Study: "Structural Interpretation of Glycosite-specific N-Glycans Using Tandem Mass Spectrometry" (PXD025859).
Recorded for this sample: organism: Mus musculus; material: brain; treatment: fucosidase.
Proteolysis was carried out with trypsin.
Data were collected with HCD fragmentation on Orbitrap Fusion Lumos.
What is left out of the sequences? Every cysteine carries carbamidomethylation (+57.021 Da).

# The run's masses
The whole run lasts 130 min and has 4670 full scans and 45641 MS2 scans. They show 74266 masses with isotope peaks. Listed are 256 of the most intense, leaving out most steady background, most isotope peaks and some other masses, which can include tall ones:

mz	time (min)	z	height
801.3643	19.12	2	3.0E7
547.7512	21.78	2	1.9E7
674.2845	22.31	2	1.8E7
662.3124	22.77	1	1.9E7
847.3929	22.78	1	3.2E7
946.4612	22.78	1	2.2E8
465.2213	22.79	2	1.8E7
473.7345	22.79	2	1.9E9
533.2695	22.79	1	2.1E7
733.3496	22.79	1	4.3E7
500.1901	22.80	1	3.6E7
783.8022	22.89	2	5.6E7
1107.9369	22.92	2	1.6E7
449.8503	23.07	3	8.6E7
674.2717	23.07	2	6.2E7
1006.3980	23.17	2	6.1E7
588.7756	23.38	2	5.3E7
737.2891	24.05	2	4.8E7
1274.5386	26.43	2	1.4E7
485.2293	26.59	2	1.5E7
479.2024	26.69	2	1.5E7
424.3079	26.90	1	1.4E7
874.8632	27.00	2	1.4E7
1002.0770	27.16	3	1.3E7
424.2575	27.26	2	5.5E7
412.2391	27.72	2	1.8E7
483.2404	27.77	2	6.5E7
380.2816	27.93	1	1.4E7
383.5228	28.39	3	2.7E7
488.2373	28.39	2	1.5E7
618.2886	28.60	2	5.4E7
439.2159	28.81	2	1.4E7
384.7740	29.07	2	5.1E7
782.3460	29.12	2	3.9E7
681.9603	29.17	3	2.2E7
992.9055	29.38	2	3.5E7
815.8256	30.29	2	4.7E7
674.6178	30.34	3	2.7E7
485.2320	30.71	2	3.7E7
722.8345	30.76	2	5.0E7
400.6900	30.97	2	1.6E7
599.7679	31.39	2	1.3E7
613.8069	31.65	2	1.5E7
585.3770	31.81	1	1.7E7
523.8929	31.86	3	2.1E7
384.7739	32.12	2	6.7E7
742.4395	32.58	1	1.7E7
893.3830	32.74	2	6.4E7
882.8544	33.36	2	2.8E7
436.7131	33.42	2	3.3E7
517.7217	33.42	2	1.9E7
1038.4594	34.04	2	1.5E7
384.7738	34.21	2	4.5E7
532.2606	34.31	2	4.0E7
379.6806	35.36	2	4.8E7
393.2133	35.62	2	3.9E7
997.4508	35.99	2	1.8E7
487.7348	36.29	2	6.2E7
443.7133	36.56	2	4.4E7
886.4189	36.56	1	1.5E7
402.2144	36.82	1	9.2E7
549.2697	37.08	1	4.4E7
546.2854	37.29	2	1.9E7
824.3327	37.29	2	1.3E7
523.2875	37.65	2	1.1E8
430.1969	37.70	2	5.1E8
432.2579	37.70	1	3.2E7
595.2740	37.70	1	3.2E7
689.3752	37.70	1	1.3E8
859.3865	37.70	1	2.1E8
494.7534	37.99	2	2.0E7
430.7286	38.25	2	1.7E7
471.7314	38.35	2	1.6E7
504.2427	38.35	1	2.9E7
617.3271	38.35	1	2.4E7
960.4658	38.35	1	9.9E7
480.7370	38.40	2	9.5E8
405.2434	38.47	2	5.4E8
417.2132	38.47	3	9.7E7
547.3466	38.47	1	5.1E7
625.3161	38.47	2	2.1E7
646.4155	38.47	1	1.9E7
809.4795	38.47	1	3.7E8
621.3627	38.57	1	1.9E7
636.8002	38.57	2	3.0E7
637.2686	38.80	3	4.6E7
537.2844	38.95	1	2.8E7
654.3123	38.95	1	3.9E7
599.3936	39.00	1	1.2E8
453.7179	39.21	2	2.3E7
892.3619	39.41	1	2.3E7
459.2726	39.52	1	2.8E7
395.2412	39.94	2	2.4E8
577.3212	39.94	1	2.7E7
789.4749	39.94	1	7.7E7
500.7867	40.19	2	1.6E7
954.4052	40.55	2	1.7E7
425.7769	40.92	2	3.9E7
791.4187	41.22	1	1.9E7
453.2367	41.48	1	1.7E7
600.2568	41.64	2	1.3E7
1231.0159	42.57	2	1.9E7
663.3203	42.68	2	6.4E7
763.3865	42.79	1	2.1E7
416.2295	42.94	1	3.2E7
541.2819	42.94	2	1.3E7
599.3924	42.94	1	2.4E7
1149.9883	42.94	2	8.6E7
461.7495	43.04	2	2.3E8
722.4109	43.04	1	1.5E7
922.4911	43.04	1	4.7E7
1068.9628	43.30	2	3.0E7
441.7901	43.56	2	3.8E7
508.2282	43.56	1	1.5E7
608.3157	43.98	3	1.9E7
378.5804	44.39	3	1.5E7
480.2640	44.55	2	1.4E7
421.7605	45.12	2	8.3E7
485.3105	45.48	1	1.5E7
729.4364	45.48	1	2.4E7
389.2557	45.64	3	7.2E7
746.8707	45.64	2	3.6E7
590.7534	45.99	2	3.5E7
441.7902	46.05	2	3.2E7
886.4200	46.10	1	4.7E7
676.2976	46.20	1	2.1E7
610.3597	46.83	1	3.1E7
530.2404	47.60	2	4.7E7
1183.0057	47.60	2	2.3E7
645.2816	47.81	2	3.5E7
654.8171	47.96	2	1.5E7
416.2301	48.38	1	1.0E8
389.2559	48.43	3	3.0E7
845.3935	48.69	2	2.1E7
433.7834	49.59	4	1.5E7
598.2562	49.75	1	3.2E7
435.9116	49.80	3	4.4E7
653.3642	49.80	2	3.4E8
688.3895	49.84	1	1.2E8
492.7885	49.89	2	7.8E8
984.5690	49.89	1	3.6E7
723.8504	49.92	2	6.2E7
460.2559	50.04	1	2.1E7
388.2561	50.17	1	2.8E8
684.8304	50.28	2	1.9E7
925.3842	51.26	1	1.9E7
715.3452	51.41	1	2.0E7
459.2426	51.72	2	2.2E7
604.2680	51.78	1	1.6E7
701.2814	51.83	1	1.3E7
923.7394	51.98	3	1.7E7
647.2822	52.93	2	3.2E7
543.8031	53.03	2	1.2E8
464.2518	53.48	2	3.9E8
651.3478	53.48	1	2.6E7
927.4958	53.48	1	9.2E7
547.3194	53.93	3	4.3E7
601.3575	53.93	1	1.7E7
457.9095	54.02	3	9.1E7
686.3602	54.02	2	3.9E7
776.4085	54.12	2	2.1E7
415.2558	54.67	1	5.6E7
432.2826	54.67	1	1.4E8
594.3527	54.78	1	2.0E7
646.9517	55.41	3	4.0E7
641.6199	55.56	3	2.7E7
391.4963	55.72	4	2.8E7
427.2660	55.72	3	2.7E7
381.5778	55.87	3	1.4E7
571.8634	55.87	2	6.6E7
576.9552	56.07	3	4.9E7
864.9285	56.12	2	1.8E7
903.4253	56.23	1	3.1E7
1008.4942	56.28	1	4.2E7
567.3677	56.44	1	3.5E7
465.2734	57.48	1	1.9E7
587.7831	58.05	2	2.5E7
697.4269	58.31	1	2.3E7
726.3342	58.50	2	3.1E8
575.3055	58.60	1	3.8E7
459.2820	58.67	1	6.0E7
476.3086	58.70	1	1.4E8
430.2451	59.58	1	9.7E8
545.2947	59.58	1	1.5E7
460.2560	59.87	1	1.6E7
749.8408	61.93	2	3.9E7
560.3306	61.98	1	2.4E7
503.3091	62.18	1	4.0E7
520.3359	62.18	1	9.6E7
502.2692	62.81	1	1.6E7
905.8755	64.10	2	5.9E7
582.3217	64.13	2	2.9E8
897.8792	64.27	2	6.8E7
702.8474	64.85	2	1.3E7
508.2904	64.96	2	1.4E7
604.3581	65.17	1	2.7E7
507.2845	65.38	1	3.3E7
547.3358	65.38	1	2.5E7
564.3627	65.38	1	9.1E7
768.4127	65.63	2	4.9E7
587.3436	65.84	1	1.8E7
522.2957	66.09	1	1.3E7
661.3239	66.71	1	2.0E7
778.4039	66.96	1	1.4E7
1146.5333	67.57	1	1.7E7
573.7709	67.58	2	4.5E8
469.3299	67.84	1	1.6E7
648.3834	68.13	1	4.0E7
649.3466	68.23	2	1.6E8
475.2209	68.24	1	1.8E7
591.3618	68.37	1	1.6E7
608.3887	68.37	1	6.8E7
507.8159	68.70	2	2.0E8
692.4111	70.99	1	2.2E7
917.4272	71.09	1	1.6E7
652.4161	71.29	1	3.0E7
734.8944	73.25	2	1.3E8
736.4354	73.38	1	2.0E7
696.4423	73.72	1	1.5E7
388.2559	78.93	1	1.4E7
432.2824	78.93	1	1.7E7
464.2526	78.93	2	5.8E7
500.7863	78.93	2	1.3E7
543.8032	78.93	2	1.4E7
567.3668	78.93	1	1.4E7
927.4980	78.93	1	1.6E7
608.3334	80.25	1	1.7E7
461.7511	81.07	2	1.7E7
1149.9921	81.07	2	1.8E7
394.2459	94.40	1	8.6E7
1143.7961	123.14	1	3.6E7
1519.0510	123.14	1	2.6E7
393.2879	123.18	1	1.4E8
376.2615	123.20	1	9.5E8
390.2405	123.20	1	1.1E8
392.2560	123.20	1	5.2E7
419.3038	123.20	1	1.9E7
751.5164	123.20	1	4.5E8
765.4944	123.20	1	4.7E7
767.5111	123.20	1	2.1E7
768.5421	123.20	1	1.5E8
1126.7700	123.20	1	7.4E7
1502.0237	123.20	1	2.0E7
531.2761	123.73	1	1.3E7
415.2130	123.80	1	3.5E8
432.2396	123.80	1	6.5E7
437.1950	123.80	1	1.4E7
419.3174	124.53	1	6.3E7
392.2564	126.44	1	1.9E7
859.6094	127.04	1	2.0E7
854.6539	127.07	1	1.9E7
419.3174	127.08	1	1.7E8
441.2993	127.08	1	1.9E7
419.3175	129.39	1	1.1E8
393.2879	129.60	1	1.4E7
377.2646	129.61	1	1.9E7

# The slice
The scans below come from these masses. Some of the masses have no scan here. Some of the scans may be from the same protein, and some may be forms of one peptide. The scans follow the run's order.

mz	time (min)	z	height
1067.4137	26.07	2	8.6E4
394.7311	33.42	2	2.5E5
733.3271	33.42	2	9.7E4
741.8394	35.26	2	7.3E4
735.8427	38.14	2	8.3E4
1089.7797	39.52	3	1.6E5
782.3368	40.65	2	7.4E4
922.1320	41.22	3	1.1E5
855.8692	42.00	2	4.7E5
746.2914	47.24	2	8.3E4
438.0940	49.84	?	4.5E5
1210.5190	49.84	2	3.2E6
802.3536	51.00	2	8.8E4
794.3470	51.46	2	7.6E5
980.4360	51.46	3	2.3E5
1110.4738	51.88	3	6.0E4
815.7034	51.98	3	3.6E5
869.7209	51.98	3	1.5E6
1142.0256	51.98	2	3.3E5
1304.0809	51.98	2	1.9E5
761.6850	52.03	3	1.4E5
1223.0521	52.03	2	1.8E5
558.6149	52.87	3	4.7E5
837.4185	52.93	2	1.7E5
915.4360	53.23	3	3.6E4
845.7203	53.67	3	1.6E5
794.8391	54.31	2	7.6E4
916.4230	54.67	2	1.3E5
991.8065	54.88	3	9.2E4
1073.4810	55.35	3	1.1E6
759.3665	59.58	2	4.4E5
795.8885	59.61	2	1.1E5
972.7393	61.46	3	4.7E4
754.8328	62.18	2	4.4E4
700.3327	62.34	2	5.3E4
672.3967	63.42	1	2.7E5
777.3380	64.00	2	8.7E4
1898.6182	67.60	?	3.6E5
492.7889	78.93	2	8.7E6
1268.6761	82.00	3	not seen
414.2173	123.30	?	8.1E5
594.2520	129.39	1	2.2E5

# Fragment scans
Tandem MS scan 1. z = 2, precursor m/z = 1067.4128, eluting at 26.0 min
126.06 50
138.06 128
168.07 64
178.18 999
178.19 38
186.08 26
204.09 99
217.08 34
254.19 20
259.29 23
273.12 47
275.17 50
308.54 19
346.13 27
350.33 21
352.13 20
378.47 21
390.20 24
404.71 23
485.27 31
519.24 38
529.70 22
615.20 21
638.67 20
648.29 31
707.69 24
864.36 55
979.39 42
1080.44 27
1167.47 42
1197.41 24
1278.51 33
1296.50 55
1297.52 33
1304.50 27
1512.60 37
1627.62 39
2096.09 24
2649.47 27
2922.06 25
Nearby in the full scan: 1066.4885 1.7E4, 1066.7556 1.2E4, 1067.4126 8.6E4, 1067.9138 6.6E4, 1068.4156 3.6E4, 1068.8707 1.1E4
Proposed sequence: SSSGSTDSEESTDSEEEDGAK
Conf.: confident, 99%
Could also be: none
Source protein: Serine/threonine-protein phosphatase 6 regulatory subunit 3 (Ppp6r3, Q922D4)
Peak annotations:
* 275.17 = y3
* 390.20 = y4
* 519.24 = y5
* 648.29 = y6
* 864.36 = y8
* 979.39 = y9
* 1080.44 = y10
* 1167.47 = y11
* 1296.50 = y12
* 1512.60 = y14
* 1627.62 = y15
* 1278.51 = y12-H2O

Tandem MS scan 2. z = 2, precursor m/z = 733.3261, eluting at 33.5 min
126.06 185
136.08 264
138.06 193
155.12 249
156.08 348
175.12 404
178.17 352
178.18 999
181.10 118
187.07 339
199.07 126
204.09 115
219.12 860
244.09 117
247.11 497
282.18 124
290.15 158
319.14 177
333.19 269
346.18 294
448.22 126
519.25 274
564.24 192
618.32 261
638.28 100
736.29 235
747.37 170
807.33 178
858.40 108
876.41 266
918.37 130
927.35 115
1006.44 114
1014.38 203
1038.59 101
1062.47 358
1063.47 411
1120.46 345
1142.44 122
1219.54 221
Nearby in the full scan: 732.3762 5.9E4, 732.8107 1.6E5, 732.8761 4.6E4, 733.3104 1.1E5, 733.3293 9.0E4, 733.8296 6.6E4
Proposed sequence: M[+15.9949]VVGGAQAGDSGTYH
Conf.: confident, 99%
Could also be: none
Source protein: Immunoglobulin superfamily member 8 (Igsf8, Q8R366)
Peak annotations:
* 156.08 = y1
* 319.14 = y2
* 564.24 = y5
* 736.29 = y7
* 807.33 = y8
* 1120.46 = y12
* 1219.54 = y13
* 247.11 = b2
* 346.18 = b3
* 918.37 = y9-NH3
* 282.18 = b3-CH4SO
* 219.12 = a2
* 244.09 = int. AGD
* 136.08 = Y immonium

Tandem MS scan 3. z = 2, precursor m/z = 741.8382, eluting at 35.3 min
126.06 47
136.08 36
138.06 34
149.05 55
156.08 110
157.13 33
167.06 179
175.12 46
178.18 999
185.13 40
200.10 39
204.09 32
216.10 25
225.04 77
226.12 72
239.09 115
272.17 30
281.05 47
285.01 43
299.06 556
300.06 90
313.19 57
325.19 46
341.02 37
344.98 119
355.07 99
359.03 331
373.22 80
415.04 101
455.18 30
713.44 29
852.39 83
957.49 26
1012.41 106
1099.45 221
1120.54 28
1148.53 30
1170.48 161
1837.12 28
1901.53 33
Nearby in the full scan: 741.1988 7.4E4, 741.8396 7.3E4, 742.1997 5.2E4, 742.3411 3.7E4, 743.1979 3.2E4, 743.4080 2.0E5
Proposed sequence: LAQASCSNYDTPR
Conf.: confident, 99%
Could also be: none
Source protein: Protein shisa-7 (SHISA7, A6NL88, Homo sapiens)
Peak annotations:
* 175.12 = y1
* 272.17 = y2
* 373.22 = y3
* 852.39 = y7
* 1012.41 = y8
* 1099.45 = y9
* 1170.48 = y10
* 185.13 = b2
* 313.19 = b3
* 157.13 = a2
* 136.08 = Y immonium

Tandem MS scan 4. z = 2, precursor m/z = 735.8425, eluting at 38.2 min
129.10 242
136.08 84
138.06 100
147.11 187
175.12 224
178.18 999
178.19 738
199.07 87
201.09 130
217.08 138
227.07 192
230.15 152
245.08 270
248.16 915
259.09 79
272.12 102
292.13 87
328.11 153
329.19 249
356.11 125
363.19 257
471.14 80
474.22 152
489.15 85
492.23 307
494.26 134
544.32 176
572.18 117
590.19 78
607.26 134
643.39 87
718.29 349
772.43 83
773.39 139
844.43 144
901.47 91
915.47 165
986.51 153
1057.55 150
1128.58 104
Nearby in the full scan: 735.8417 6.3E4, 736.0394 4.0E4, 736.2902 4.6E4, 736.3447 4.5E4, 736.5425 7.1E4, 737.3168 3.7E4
Proposed sequence: [-17.0265]-QEAEEEEVSKPGR
Conf.: probable, 90%
Could also be: none
Source protein: ATP-binding cassette sub-family A member 7 (Abca7, Q91V24)
Peak annotations:
* 175.12 = y1
* 329.19 = y3
* 544.32 = y5
* 643.39 = y6
* 772.43 = y7
* 901.47 = y8

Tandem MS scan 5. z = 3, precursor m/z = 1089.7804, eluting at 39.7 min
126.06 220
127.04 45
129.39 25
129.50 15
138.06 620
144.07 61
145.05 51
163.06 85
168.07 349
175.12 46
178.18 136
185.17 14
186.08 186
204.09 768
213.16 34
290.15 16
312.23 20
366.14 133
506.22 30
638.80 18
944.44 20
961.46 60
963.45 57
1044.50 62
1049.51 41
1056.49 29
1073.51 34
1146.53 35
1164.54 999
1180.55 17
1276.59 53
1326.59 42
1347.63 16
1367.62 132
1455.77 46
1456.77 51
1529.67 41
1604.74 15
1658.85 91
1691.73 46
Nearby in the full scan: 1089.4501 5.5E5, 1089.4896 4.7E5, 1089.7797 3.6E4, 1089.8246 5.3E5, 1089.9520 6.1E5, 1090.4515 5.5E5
Proposed sequence: DLNISEDR, glycosylated (about 2305 Da of glycan, composition uncertain), taking the precursor as the M+1 isotope peak
Conf.: probable, 90%
Could also be: none
Source protein: Leucine-rich repeat-containing protein 4 (Lrrc4, Q99PH1)
Peak annotations:
* 175.12 = y1
* 290.15 = y2
* 506.22 = y4
* 138.06 = HexNAc fragment oxonium
* 144.07 = HexNAc fragment oxonium
* 168.07 = HexNAc-2H2O oxonium
* 186.08 = HexNAc-H2O oxonium
* 204.09 = HexNAc oxonium
* 366.14 = HexHexNAc oxonium
* 961.46 = Y0
* 1164.54 = Y1
* 1367.62 = Y2
* 1529.67 = Y3
* 1691.73 = Y4

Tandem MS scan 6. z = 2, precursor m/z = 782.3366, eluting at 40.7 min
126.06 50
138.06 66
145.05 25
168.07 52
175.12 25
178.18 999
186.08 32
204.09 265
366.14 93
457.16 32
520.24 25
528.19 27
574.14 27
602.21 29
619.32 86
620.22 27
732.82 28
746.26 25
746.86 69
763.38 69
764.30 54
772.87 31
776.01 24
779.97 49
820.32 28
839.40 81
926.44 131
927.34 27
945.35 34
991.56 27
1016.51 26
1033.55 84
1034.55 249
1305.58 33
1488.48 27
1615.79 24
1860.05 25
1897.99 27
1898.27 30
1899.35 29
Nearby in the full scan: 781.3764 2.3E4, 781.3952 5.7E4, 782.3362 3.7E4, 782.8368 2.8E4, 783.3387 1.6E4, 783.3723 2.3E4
Proposed sequence: EEESYSGYGSSVNR
Conf.: probable, 90%
Could also be: none
Source protein: RNA-binding protein 12B-A (Rbm12b1, Q80YR9) (or a close relative)
Peak annotations:
* 175.12 = y1
* 619.32 = y6
* 839.40 = y8
* 926.44 = y9
* 1305.58 = y12
* 945.35 = b8
* 457.16 = b4-H2O
* 620.22 = b5-H2O
* 927.34 = b8-H2O

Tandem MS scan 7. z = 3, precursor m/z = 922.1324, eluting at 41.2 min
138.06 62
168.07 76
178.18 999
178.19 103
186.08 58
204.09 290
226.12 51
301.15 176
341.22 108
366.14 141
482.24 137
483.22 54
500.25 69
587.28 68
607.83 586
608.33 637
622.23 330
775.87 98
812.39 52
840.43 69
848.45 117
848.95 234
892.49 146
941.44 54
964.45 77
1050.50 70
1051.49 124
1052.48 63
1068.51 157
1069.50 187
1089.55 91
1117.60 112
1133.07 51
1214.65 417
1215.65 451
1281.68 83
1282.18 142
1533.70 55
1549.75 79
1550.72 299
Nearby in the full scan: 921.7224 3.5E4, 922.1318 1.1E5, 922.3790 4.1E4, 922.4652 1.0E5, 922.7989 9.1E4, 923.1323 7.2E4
Proposed sequence: GSGVAQSPQQ[+0.9840]QPQQQPPQPQQPTPPK
Conf.: unlikely, 25%
Could also be: GSGVAQSPQQQPQ[+0.9840]QQPPQPQQPTPPK [unlikely, 20%]; GSGVAQSPQQQPQQQ[+0.9840]PPQPQQPTPPK [unlikely, 20%]; GSGVAQSPQQQPQQ[+0.9840]QPPQPQQPTPPK [unlikely, 15%]
Source protein: Phosphofurin acidic cluster sorting protein 1 (Pacs1, Q8K212), if the peptide is right
Peak annotations for the leading candidate:
* 341.22 = y3
* 892.49 = y8
* 1117.60 = y10
* 1214.65 = y11
* 607.83 = y11^2
* 848.45 = y15^2
* 1089.55 = y19^2
* 1133.07 = y20^2
* 301.15 = b4
* 500.25 = b6
* 587.28 = b7
* 812.39 = b9
* 1069.50 = b11
* 1550.72 = b15
* 482.24 = b6-H2O
* 483.22 = b6-NH3
* 1533.70 = b15-NH3
* 226.12 = int. PQ
* 608.33 = y11^2 13C
* 848.95 = y15^2 13C
* 1215.65 = y11 13C

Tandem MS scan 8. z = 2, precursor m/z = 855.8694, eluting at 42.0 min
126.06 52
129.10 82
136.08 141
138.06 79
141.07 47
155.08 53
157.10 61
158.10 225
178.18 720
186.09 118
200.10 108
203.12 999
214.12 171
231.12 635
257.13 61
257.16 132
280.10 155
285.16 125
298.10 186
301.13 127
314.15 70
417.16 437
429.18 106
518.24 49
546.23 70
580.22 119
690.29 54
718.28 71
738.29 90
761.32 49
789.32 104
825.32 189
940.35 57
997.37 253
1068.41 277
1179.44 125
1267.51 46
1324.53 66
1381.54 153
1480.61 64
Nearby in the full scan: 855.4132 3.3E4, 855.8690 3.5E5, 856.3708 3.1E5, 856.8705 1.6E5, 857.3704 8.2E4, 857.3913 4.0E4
Proposed sequence: MVVGGAQAGDSGTYHCT
Conf.: confident, 99%
Could also be: none
Source protein: Immunoglobulin superfamily member 8 (Igsf8, Q8R366)
Peak annotations:
* 280.10 = y2
* 417.16 = y3
* 580.22 = y4
* 738.29 = y6
* 825.32 = y7
* 940.35 = y8
* 997.37 = y9
* 1068.41 = y10
* 1267.51 = y12
* 1324.53 = y13
* 1381.54 = y14
* 1480.61 = y15
* 231.12 = b2
* 1179.44 = y11-NH3
* 203.12 = a2
* 129.10 = int. VG-CO
* 157.10 = int. VG
* 186.09 = int. GGA
* 200.10 = int. AQ
* 214.12 = int. VGG
* 257.13 = int. GAQ
* 285.16 = int. VGGA
* 298.10 = int. HC
* 301.13 = int. YH
* 314.15 = int. GGAQ
* 136.08 = Y immonium

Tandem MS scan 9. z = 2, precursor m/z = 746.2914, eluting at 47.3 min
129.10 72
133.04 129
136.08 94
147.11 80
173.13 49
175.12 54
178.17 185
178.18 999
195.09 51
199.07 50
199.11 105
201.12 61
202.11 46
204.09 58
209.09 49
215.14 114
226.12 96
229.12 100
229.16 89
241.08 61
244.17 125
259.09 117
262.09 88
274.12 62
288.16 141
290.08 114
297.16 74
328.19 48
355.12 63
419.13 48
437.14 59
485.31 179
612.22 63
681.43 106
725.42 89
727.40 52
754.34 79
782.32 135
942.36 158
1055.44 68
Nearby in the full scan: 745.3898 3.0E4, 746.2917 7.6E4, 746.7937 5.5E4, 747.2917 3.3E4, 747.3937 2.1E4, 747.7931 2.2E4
Proposed sequence: GHCQEGLCICEE
Conf.: probable, 85%
Could also be: GHCQEGLCLCEE [unlikely, 10%]
Source protein: Tenascin-R (Tnr, Q8BYI9)
Peak annotations for the leading candidate:
* 437.14 = y3
* 195.09 = b2
* 355.12 = b3
* 612.22 = b5
* 782.32 = b7
* 942.36 = b8
* 1055.44 = b9
* 259.09 = y2-H2O
* 419.13 = y3-H2O
* 754.34 = a7
* 133.04 = C(cam) immonium

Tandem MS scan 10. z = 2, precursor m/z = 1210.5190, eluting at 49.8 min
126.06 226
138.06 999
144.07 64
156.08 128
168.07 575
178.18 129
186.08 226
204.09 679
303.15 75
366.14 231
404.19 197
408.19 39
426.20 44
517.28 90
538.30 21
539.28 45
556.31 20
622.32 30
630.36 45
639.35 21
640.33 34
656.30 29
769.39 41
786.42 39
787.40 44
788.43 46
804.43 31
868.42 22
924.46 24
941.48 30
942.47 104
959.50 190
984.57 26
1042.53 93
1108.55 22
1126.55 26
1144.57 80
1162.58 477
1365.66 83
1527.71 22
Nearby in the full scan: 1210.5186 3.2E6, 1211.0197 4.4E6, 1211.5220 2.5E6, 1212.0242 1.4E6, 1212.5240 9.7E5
Proposed sequence: no peptide assigned

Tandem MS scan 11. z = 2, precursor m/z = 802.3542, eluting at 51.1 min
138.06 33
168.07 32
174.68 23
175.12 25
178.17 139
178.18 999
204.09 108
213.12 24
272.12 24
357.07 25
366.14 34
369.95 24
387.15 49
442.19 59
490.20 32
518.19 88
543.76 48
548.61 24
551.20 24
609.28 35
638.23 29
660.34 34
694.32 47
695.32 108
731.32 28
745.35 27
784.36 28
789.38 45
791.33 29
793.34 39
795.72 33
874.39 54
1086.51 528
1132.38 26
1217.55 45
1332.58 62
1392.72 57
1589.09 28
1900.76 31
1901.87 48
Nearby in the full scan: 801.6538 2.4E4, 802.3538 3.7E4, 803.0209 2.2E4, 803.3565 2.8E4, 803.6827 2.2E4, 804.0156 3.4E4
Proposed sequence: AAEDMPEAEQDLER
Conf.: confident, 99%
Could also be: none
Source protein: Amyloid-beta A4 precursor protein-binding family A member 1 (Apba1, B2RUJ5)
Peak annotations:
* 175.12 = y1
* 660.34 = y5
* 789.38 = y6
* 1086.51 = y9
* 543.76 = y9^2
* 1217.55 = y10
* 609.28 = y10^2
* 1332.58 = y11
* 731.32 = y12^2
* 272.12 = b3
* 387.15 = b4
* 518.19 = b5
* 490.20 = a5
* 793.34 = prec-H2O^2

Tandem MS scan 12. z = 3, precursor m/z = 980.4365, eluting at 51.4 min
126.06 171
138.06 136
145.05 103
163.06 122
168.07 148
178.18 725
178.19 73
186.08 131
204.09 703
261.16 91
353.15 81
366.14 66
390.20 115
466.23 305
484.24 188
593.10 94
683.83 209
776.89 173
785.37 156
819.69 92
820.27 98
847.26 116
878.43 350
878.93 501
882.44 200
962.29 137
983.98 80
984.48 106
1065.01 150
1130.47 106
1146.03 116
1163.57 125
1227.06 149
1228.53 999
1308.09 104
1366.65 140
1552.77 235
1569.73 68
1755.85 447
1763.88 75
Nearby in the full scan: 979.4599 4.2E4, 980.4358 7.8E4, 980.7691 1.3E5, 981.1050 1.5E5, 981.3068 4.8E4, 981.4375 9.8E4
Proposed sequence: unidentified

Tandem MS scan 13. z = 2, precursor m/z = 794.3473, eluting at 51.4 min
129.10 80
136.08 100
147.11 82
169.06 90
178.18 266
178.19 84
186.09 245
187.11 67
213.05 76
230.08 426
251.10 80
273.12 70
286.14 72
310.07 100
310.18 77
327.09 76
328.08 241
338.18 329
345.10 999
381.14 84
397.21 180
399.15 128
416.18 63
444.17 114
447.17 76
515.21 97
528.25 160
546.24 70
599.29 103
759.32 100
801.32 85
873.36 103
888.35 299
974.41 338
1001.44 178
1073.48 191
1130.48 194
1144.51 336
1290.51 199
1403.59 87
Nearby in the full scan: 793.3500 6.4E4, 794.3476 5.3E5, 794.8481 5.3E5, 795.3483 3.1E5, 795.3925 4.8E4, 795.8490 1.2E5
Proposed sequence: DNDVAVTNCAMSYK
Conf.: confident, 99%
Could also be: none
Source protein: Tenascin-R (Tnr, Q8BYI9)
Peak annotations:
* 147.11 = y1
* 310.18 = y2
* 397.21 = y3
* 528.25 = y4
* 599.29 = y5
* 759.32 = y6
* 873.36 = y7
* 974.41 = y8
* 1073.48 = y9
* 1144.51 = y10
* 230.08 = b2
* 345.10 = b3
* 444.17 = b4
* 515.21 = b5
* 129.10 = y1-H2O
* 213.05 = b2-NH3
* 327.09 = b3-H2O
* 328.08 = b3-NH3
* 416.18 = a4
* 251.10 = int. SY
* 286.14 = int. DVA
* 447.17 = int. TNCA
* 136.08 = Y immonium

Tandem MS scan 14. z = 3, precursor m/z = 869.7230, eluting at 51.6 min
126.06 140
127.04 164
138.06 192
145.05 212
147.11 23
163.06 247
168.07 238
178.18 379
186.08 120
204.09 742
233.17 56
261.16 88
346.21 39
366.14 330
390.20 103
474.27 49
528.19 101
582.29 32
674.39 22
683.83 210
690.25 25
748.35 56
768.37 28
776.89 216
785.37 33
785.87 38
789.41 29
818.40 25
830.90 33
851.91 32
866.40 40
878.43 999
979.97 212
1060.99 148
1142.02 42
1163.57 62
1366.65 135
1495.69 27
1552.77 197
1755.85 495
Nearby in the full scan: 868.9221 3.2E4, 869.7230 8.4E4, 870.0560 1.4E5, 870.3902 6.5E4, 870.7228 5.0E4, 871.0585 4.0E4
Proposed sequence: FLEPYNDSIQAQK carrying about 1054 Da of N-glycan of unsettled composition
Conf.: probable, 90%
Could also be: none
Source protein: Sodium/potassium-transporting ATPase subunit beta-2 (Atp1b2, P14231)
Peak annotations:
* 147.11 = y1
* 346.21 = y3
* 474.27 = y4
* 674.39 = y6
* 789.41 = y7
* 1163.57 = y10
* 582.29 = y10^2
* 261.16 = b2
* 390.20 = b3
* 233.17 = a2
* 138.06 = HexNAc fragment oxonium
* 168.07 = HexNAc-2H2O oxonium
* 186.08 = HexNAc-H2O oxonium
* 204.09 = HexNAc oxonium
* 366.14 = HexHexNAc oxonium
* 528.19 = Hex2HexNAc oxonium
* 776.89 = Y0^2
* 878.43 = Y1^2
* 979.97 = Y2^2
* 1060.99 = Y3^2
* 1142.02 = Y4^2
* 1552.77 = Y0
* 1755.85 = Y1

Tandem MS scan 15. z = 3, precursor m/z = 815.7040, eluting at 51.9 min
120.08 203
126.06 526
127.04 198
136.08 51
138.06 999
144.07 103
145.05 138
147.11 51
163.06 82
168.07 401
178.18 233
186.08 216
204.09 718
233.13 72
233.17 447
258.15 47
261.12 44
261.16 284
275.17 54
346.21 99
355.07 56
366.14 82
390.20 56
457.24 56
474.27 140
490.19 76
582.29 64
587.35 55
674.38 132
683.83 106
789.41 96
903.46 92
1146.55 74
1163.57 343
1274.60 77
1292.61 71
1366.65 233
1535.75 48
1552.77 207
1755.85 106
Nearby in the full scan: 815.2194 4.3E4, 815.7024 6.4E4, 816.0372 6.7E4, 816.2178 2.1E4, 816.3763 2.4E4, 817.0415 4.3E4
Proposed sequence: FLEPYN[+892.3172]DSIQAQK
Conf.: probable, 90%
Could also be: none
Source protein: Sodium/potassium-transporting ATPase subunit beta-2 (Atp1b2, P14231)
Peak annotations:
* 147.11 = y1
* 275.17 = y2
* 346.21 = y3
* 474.27 = y4
* 587.35 = y5
* 674.38 = y6
* 789.41 = y7
* 903.46 = y8
* 1163.57 = y10
* 582.29 = y10^2
* 1292.61 = y11
* 261.16 = b2
* 390.20 = b3
* 258.15 = y2-NH3
* 457.24 = y4-NH3
* 1146.55 = y10-NH3
* 1274.60 = y11-H2O
* 233.17 = a2
* 138.06 = HexNAc fragment oxonium
* 144.07 = HexNAc fragment oxonium
* 168.07 = HexNAc-2H2O oxonium
* 186.08 = HexNAc-H2O oxonium
* 204.09 = HexNAc oxonium
* 366.14 = HexHexNAc oxonium
* 1552.77 = Y0
* 1755.85 = Y1
* 233.13 = int. PY-CO
* 261.12 = int. PY
* 490.19 = int. PYND
* 120.08 = F immonium
* 136.08 = Y immonium

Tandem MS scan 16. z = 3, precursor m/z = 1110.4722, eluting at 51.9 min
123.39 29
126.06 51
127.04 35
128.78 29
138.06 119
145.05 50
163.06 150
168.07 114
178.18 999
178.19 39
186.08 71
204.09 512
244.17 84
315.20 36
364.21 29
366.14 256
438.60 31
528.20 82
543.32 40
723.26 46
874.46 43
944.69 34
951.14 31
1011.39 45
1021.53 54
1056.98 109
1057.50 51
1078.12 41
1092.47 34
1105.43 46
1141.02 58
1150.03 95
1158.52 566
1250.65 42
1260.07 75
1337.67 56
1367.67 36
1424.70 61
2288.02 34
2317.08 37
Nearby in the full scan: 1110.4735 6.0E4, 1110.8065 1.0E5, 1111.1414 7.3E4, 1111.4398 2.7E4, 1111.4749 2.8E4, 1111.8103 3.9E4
Proposed sequence: GTN[+1216.4229]ESEASSTQFTTEIDAPK
Conf.: probable, 90%
Could also be: none
Source protein: Tenascin-R (Tnr, Q8BYI9)
Peak annotations:
* 244.17 = y2
* 315.20 = y3
* 543.32 = y5
* 874.46 = y8
* 1021.53 = y9
* 1250.65 = y11
* 1337.67 = y12
* 1424.70 = y13
* 138.06 = HexNAc fragment oxonium
* 168.07 = HexNAc-2H2O oxonium
* 186.08 = HexNAc-H2O oxonium
* 204.09 = HexNAc oxonium
* 366.14 = HexHexNAc oxonium
* 528.20 = Hex2HexNAc oxonium
* 1056.98 = Y0^2
* 1158.52 = Y1^2
* 1260.07 = Y2^2

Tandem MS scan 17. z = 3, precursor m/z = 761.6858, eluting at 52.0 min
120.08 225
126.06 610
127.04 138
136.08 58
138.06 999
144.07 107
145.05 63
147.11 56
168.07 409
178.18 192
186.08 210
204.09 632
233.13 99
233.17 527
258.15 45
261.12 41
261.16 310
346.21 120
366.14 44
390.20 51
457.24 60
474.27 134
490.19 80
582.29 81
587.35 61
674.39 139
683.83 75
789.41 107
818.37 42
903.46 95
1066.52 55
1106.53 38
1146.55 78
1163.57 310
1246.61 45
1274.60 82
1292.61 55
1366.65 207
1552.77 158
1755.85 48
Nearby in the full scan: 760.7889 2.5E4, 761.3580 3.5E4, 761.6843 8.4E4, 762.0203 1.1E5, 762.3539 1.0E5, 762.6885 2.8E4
Proposed sequence: FLEPYN[+730.2644]DSIQAQK
Conf.: probable, 90%
Could also be: none
Source protein: Sodium/potassium-transporting ATPase subunit beta-2 (Atp1b2, P14231)
Peak annotations:
* 147.11 = y1
* 346.21 = y3
* 474.27 = y4
* 587.35 = y5
* 674.39 = y6
* 789.41 = y7
* 903.46 = y8
* 1066.52 = y9
* 1163.57 = y10
* 582.29 = y10^2
* 1292.61 = y11
* 261.16 = b2
* 390.20 = b3
* 258.15 = y2-NH3
* 457.24 = y4-NH3
* 1146.55 = y10-NH3
* 1274.60 = y11-H2O
* 233.17 = a2
* 138.06 = HexNAc fragment oxonium
* 144.07 = HexNAc fragment oxonium
* 168.07 = HexNAc-2H2O oxonium
* 186.08 = HexNAc-H2O oxonium
* 204.09 = HexNAc oxonium
* 366.14 = HexHexNAc oxonium
* 1552.77 = Y0
* 1755.85 = Y1
* 233.13 = int. PY-CO
* 261.12 = int. PY
* 490.19 = int. PYND
* 120.08 = F immonium
* 136.08 = Y immonium

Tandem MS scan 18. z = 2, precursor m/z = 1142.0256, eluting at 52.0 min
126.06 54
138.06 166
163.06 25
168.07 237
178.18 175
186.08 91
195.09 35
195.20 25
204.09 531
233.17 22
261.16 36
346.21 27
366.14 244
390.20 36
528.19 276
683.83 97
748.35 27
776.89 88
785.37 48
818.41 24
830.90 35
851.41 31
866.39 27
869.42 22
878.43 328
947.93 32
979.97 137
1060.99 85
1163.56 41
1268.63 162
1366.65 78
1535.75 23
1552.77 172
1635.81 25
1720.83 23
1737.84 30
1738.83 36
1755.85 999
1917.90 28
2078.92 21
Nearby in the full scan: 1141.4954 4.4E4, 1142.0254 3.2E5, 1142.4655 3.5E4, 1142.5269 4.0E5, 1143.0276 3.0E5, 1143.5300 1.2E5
Proposed sequence: FLEPYN[+730.2644]DSIQAQK
Conf.: probable, 90%
Could also be: none
Source protein: Sodium/potassium-transporting ATPase subunit beta-2 (Atp1b2, P14231)
Peak annotations:
* 346.21 = y3
* 1163.56 = y10
* 261.16 = b2
* 390.20 = b3
* 233.17 = a2
* 138.06 = HexNAc fragment oxonium
* 168.07 = HexNAc-2H2O oxonium
* 186.08 = HexNAc-H2O oxonium
* 204.09 = HexNAc oxonium
* 366.14 = HexHexNAc oxonium
* 528.19 = Hex2HexNAc oxonium
* 776.89 = Y0^2
* 878.43 = Y1^2
* 979.97 = Y2^2
* 1060.99 = Y3^2
* 1552.77 = Y0
* 1755.85 = Y1

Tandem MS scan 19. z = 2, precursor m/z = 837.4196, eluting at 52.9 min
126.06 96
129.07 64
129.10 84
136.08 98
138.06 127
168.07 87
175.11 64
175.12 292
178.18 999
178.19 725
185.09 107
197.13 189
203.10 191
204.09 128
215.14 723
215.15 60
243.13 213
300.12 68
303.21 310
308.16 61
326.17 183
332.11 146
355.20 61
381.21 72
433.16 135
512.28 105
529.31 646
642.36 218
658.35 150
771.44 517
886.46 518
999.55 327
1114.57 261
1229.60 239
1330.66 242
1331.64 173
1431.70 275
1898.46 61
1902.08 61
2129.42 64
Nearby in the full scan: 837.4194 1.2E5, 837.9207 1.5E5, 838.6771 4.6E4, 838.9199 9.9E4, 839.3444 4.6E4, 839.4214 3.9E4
Proposed sequence: EITTDDIDLEPEKR
Conf.: confident, 99%
Could also be: none
Source protein: DmX-like protein 2 (Dmxl2, Q8BPN8)
Peak annotations:
* 175.12 = y1
* 303.21 = y2
* 529.31 = y4
* 658.35 = y5
* 771.44 = y6
* 886.46 = y7
* 999.55 = y8
* 1114.57 = y9
* 1229.60 = y10
* 1330.66 = y11
* 1431.70 = y12
* 243.13 = b2
* 512.28 = y4-NH3
* 326.17 = b3-H2O
* 215.14 = a2
* 175.11 = int. TT-CO
* 185.09 = int. TT-H2O
* 203.10 = int. TT
* 332.11 = int. TDD
* 355.20 = int. PEK
* 433.16 = int. TTDD

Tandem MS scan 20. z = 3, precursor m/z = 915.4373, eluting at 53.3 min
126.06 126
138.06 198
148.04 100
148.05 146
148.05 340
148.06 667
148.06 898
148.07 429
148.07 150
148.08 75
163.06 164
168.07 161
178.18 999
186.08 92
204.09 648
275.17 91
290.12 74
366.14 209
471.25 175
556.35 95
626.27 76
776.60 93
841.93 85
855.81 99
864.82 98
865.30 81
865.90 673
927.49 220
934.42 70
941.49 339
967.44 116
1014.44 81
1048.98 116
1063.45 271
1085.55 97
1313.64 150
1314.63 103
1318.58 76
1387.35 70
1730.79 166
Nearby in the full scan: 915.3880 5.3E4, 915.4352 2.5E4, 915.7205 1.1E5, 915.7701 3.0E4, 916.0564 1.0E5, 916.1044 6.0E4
Proposed sequence: SPSVSSSSSGAEPSALGGGGGSPGACPALGAK
Conf.: probable, 90%
Could also be: none
Source protein: Reticulon-3 (Rtn3, Q9ES97)
Peak annotations:
* 275.17 = y3
* 556.35 = y6
* 941.49 = y10
* 471.25 = y10^2
* 1085.55 = y12
* 1313.64 = y16
* 934.42 = b11
* 1063.45 = b12
* 1318.58 = b15

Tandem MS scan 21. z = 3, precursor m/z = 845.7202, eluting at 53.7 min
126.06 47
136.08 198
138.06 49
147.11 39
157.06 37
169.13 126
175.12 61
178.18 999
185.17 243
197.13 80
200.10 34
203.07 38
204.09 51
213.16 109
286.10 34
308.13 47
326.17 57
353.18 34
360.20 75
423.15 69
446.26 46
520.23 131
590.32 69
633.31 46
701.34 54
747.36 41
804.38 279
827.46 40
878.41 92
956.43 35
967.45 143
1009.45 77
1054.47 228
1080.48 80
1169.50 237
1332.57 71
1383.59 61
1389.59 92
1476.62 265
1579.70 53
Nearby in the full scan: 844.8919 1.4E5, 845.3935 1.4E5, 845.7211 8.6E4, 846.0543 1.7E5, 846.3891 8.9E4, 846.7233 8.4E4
Proposed sequence: SDTPVEAQQPVSSEAMCQGSGLEK
Conf.: probable, 90%
Could also be: none
Source protein: WD repeat-containing protein 47 (Wdr47, Q8CGF6)
Peak annotations:
* 147.11 = y1
* 446.26 = y4
* 590.32 = y6
* 878.41 = y8
* 1009.45 = y9
* 1080.48 = y10
* 1383.59 = y13
* 1579.70 = y15
* 203.07 = b2
* 956.43 = b9
* 701.34 = y7-NH3
* 286.10 = b3-H2O
Looks chimeric with: LVSGYDSYGNICGQR, 2+, precursor 844.89. Ions: y1 175.12, b2 213.16, y3 360.20, y4 520.23, y5 633.31, y6 747.36, y7 804.38, y8 967.45, y9 1054.47, y10 1169.50, y11 1332.57, y12 1389.59, y13 1476.62

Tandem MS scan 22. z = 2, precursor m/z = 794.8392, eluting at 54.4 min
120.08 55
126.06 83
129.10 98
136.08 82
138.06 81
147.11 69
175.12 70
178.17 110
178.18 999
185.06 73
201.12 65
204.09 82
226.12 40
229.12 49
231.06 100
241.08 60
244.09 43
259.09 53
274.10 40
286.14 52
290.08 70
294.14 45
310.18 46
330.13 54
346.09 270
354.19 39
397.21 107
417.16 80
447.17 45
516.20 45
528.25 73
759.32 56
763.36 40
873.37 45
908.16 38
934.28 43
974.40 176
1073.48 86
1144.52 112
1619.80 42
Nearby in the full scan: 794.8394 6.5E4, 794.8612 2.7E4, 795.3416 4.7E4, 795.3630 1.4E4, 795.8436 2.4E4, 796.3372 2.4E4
Relative to scan 13, the neutral mass is about 0.98 Da heavier. Shared peaks include scan 13's y2, y3, y4, y6, y7, y8, y9 and y10. Shifted by that mass: scan 13's b2 to 231.06, b3 to 346.09, b5 to 516.20.
Proposed sequence: DN[+0.9840]DVAVTNCAMSYK
Conf.: confident, 98%
Could also be: none
Source protein: Tenascin-R (Tnr, Q8BYI9)
Peak annotations:
* 147.11 = y1
* 310.18 = y2
* 397.21 = y3
* 528.25 = y4
* 759.32 = y6
* 873.37 = y7
* 974.40 = y8
* 1073.48 = y9
* 1144.52 = y10
* 231.06 = b2
* 346.09 = b3
* 516.20 = b5
* 129.10 = y1-H2O
* 286.14 = int. DVA
* 330.13 = int. N[+0.9840]DV
* 447.17 = int. TNCA
* 136.08 = Y immonium

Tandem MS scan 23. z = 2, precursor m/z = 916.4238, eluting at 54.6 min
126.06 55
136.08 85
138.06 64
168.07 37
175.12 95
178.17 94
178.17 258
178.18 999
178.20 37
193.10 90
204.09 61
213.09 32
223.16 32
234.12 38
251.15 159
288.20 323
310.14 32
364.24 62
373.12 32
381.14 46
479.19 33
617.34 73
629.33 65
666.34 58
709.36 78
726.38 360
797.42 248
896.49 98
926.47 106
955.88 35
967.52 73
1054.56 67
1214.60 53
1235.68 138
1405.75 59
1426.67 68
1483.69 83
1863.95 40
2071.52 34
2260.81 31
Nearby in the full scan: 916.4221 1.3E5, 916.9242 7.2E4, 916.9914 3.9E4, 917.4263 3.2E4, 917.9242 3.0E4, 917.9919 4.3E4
Proposed sequence: GYQGPDCSAVAPPEDLR
Conf.: confident, 99%
Could also be: none
Source protein: Tenascin-R (Tnr, Q8BYI9)
Peak annotations:
* 175.12 = y1
* 288.20 = y2
* 629.33 = y5
* 726.38 = y6
* 797.42 = y7
* 896.49 = y8
* 967.52 = y9
* 1054.56 = y10
* 1214.60 = y11
* 1426.67 = y13
* 1483.69 = y14
* 709.36 = y6-NH3
* 193.10 = a2
* 213.09 = int. PD
* 373.12 = int. PDC
* 136.08 = Y immonium

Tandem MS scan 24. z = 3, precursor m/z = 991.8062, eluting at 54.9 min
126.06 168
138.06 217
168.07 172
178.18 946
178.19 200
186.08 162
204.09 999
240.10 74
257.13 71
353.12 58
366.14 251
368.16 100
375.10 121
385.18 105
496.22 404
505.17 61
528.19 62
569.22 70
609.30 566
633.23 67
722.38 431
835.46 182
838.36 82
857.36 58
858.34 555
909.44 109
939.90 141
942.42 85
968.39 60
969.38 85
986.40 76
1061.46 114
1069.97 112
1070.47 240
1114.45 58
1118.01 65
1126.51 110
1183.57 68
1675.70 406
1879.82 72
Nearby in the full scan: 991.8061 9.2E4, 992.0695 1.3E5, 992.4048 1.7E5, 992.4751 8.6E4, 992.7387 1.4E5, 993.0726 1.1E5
Proposed sequence: unassigned

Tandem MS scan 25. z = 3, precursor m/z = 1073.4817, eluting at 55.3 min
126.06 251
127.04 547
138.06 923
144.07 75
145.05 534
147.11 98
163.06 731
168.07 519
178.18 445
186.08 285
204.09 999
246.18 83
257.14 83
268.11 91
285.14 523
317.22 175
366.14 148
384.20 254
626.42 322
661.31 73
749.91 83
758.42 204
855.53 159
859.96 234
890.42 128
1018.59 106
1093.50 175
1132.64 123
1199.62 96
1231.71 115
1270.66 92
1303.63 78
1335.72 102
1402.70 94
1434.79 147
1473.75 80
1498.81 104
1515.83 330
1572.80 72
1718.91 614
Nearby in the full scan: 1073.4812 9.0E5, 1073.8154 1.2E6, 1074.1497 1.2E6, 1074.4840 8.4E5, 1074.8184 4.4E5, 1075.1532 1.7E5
Proposed sequence: FHVN[+1702.5813]YTQPLVAVK
Conf.: probable, 90%
Could also be: none
Source protein: Sodium/potassium-transporting ATPase subunit beta-2 (Atp1b2, P14231)
Peak annotations:
* 147.11 = y1
* 246.18 = y2
* 317.22 = y3
* 626.42 = y6
* 855.53 = y8
* 1018.59 = y9
* 1132.64 = y10
* 1231.71 = y11
* 285.14 = b2
* 384.20 = b3
* 661.31 = b5
* 890.42 = b7
* 1199.62 = b10
* 1270.66 = b11
* 257.14 = a2
* 138.06 = HexNAc fragment oxonium
* 144.07 = HexNAc fragment oxonium
* 168.07 = HexNAc-2H2O oxonium
* 186.08 = HexNAc-H2O oxonium
* 204.09 = HexNAc oxonium
* 366.14 = HexHexNAc oxonium
* 758.42 = Y0^2
* 859.96 = Y1^2
* 1515.83 = Y0
* 1718.91 = Y1

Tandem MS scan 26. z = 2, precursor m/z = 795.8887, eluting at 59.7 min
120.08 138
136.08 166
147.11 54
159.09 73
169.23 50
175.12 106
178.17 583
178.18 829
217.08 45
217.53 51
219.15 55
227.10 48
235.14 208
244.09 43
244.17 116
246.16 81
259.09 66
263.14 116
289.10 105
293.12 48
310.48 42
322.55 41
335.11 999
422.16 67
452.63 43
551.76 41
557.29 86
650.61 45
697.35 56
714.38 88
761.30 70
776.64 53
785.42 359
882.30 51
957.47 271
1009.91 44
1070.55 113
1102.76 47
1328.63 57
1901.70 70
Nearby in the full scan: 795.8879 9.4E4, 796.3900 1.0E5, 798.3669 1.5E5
Proposed sequence: VYEEIGDAPELEAR
Conf.: confident, 99%
Could also be: none
Source protein: Amyloid-beta A4 precursor protein-binding family A member 1 (Apba1, B2RUJ5)
Peak annotations:
* 175.12 = y1
* 246.16 = y2
* 714.38 = y6
* 785.42 = y7
* 957.47 = y9
* 1070.55 = y10
* 1328.63 = y12
* 263.14 = b2
* 697.35 = y6-NH3
* 235.14 = a2
* 244.09 = int. GDA
* 422.16 = int. YEE
* 136.08 = Y immonium

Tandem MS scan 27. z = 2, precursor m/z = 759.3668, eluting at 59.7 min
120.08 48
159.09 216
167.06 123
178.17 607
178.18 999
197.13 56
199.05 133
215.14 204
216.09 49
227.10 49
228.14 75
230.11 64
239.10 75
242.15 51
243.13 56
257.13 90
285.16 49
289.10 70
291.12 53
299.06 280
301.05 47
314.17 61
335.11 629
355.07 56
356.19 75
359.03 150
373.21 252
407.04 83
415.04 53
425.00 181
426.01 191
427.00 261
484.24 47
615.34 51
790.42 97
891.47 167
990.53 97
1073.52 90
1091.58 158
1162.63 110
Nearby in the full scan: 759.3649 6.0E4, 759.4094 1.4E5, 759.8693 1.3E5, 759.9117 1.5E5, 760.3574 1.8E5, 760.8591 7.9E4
Against scan 19, the neutral mass is about 156.11 Da lighter. Recurring here: that scan's b2. Moved by the same mass: that scan's y4 to 373.21 (y3 here), y6 to 615.34 (y5 here), y10 to 1073.52 (y9 here).
Proposed sequence: EITTDDIDLEPEK
Conf.: possible, 50%
Could also be: none
Source protein: DmX-like protein 2 (Dmxl2, Q8BPN8), if the peptide is right
Peak annotations:
* 373.21 = y3
* 615.34 = y5
* 1073.52 = y9
* 243.13 = b2
* 484.24 = y4-H2O
* 215.14 = a2

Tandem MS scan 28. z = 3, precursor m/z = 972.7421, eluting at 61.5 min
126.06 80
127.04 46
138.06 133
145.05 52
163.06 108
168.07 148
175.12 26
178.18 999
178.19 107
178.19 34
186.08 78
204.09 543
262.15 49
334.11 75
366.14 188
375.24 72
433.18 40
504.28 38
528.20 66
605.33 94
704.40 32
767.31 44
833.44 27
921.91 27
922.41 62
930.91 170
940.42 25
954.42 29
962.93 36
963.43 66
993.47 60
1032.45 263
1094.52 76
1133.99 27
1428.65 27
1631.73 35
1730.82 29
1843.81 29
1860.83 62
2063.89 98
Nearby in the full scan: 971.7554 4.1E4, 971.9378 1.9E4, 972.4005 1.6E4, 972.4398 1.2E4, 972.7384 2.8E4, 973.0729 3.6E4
Proposed sequence: DAM[+15.9949]VGNYTCEVTELSR carrying about 1054 Da of N-glycan of unsettled composition, taking the precursor as the M+1 isotope peak
Conf.: probable, 90%
Could also be: none
Source protein: Isoform 2 of Leukocyte surface antigen CD47 (Cd47, Q61735-2) (or a close relative)
Peak annotations:
* 175.12 = y1
* 262.15 = y2
* 375.24 = y3
* 504.28 = y4
* 605.33 = y5
* 704.40 = y6
* 833.44 = y7
* 993.47 = y8
* 1094.52 = y9
* 1428.65 = y12
* 334.11 = b3
* 433.18 = b4
* 767.31 = b7
* 138.06 = HexNAc fragment oxonium
* 168.07 = HexNAc-2H2O oxonium
* 186.08 = HexNAc-H2O oxonium
* 204.09 = HexNAc oxonium
* 366.14 = HexHexNAc oxonium
* 528.20 = Hex2HexNAc oxonium
* 930.91 = Y0^2
* 1032.45 = Y1^2
* 1133.99 = Y2^2
* 1860.83 = Y0
* 2063.89 = Y1

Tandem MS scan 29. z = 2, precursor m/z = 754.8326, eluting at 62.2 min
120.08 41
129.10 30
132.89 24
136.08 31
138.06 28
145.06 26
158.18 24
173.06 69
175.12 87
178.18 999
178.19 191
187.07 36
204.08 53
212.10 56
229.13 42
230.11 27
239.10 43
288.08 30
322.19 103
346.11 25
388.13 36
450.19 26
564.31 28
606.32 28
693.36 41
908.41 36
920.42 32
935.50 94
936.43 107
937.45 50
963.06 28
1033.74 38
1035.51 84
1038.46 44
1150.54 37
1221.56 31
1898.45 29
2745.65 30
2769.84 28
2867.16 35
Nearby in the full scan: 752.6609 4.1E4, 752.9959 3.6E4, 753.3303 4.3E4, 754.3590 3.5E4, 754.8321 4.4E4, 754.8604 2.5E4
Proposed sequence: DGDGEVNEEEFLR
Conf.: confident, 98%
Could also be: none
Source protein: Centrin-1 (CETN1, Q12798, Homo sapiens)
Peak annotations:
* 175.12 = y1
* 564.31 = y4
* 693.36 = y5
* 936.43 = y7
* 1035.51 = y8
* 1221.56 = y10
* 173.06 = b2
* 288.08 = b3
* 145.06 = a2
* 120.08 = F immonium

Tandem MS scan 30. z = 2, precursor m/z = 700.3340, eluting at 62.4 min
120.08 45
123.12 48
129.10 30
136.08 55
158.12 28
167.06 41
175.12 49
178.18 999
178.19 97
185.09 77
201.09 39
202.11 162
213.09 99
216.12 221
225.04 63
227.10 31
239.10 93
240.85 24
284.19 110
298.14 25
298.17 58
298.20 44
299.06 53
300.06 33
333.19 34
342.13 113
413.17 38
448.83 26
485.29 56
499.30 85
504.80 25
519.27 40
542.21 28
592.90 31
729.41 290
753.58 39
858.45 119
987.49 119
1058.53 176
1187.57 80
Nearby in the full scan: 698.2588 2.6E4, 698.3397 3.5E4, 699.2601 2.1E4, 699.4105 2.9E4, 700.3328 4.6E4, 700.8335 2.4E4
Proposed sequence: DPEAEEPLWASR
Conf.: confident, 99%
Could also be: none
Source protein: Inner nuclear membrane protein Man1 (Lemd3, Q9WU40)
Peak annotations:
* 175.12 = y1
* 333.19 = y3
* 519.27 = y4
* 729.41 = y6
* 858.45 = y7
* 987.49 = y8
* 1058.53 = y9
* 1187.57 = y10
* 213.09 = b2
* 342.13 = b3
* 413.17 = b4
* 542.21 = b5
* 185.09 = a2
* 298.14 = int. PEA

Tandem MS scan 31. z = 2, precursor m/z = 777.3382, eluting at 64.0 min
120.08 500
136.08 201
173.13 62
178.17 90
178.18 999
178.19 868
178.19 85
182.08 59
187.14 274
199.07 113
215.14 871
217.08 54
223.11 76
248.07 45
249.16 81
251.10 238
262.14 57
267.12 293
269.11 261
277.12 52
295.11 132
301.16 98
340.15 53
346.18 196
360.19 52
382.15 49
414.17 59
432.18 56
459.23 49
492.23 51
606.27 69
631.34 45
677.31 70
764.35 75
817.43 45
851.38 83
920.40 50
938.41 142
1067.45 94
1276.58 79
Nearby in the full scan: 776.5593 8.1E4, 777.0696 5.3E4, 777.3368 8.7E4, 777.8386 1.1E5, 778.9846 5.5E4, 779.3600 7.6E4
Proposed sequence: [-17.0265]-QDLFESSSANTEDK
Conf.: confident, 99%
Could also be: none
Source protein: Serine/threonine-protein phosphatase 6 regulatory subunit 3 (Ppp6r3, Q922D4)
Peak annotations:
* 262.14 = y2
* 492.23 = y4
* 606.27 = y5
* 677.31 = y6
* 764.35 = y7
* 851.38 = y8
* 938.41 = y9
* 1067.45 = y10
* 340.15 = b3
* 920.40 = y9-H2O
* 199.07 = a2
* 120.08 = F immonium

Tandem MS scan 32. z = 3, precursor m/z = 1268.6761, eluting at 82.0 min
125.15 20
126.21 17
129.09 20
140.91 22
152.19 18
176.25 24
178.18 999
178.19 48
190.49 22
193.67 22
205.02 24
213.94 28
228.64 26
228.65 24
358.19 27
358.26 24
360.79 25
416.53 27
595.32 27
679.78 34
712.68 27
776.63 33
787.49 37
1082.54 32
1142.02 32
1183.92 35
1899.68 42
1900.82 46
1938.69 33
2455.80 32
Proposed sequence: unidentified

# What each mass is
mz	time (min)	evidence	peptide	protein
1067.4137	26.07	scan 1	SSSGSTDSEESTDSEEEDGAK	Ppp6r3
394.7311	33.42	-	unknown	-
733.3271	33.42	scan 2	M[+15.9949]VVGGAQAGDSGTYH	Igsf8
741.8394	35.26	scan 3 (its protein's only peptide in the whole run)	LAQASCSNYDTPR	SHISA7 (rests on one peptide)
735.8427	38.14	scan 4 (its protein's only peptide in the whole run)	[-17.0265]-QEAEEEEVSKPGR	Abca7 (rests on one peptide)
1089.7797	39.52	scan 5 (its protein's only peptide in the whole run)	DLNISEDR, glycosylated (about 2305 Da of glycan, composition uncertain), taking the precursor as the M+1 isotope peak	Lrrc4 (rests on one peptide)
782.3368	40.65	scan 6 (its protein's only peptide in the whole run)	EEESYSGYGSSVNR	Rbm12b1 (or a close relative) (rests on one peptide)
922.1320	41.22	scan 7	GSGVAQSPQQ[+0.9840]QPQQQPPQPQQPTPPK (only a guess)	Pacs1, if the peptide is right
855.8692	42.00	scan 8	MVVGGAQAGDSGTYHCT	Igsf8
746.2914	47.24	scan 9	GHCQEGLCICEE	Tnr
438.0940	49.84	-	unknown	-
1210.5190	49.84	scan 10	unknown	-
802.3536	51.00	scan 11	AAEDMPEAEQDLER	Apba1
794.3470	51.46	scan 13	DNDVAVTNCAMSYK	Tnr
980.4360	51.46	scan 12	unknown	-
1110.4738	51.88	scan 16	GTN[+1216.4229]ESEASSTQFTTEIDAPK	Tnr
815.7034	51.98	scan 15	FLEPYN[+892.3172]DSIQAQK	Atp1b2
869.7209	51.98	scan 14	FLEPYNDSIQAQK carrying about 1054 Da of N-glycan of unsettled composition	Atp1b2
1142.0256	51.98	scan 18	FLEPYN[+730.2644]DSIQAQK	Atp1b2
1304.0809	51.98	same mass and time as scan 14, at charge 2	FLEPYNDSIQAQK carrying about 1054 Da of N-glycan of unsettled composition	Atp1b2
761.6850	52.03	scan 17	FLEPYN[+730.2644]DSIQAQK	Atp1b2
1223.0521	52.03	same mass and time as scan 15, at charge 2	FLEPYN[+892.3172]DSIQAQK	Atp1b2
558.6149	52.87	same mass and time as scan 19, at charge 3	EITTDDIDLEPEKR	Dmxl2
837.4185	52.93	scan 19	EITTDDIDLEPEKR	Dmxl2
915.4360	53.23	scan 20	SPSVSSSSSGAEPSALGGGGGSPGACPALGAK	Rtn3
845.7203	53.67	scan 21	SDTPVEAQQPVSSEAMCQGSGLEK	Wdr47
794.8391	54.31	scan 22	DN[+0.9840]DVAVTNCAMSYK	Tnr
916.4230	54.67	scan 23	GYQGPDCSAVAPPEDLR	Tnr
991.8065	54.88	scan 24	unknown	-
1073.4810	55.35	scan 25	FHVN[+1702.5813]YTQPLVAVK	Atp1b2
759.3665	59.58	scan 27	EITTDDIDLEPEK (uncertain)	Dmxl2, if the peptide is right
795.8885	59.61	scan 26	VYEEIGDAPELEAR	Apba1
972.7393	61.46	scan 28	DAM[+15.9949]VGNYTCEVTELSR with an N-glycan of about 1054 Da, composition not settled, taking the precursor as the M+1 isotope peak	Cd47 (or a close relative)
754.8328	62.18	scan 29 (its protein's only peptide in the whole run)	DGDGEVNEEEFLR	CETN1 (rests on one peptide)
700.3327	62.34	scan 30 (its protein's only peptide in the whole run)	DPEAEEPLWASR	Lemd3 (rests on one peptide)
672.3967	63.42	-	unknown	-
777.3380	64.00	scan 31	[-17.0265]-QDLFESSSANTEDK	Ppp6r3
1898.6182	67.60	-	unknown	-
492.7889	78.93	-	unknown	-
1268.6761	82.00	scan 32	unknown	-
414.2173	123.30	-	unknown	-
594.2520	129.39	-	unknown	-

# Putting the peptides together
- Scans 1 and 31: 2 peptides of Serine/threonine-protein phosphatase 6 regulatory subunit 3 (Ppp6r3, Q922D4). These scans cover residues 609-643 of its 844 residues.
- Scans 2 and 8: 2 peptides of Immunoglobulin superfamily member 8 (Igsf8, Q8R366). These scans cover residues 253-269 of its 611 residues.
- Scans 9, 13, 16, 22 and 23: 4 peptides of Tenascin-R (Tnr, Q8BYI9). These scans cover residues 305-333, 579-598 and 1282-1295 of its 1358 residues.
- Scans 11 and 26: 2 peptides of Amyloid-beta A4 precursor protein-binding family A member 1 (Apba1, B2RUJ5). These scans cover residues 201-214 and 293-306 of its 842 residues.
- Scans 14, 15, 17, 18 and 25: 2 peptides of Sodium/potassium-transporting ATPase subunit beta-2 (Atp1b2, P14231). These scans cover residues 113-125 and 235-247 of its 290 residues.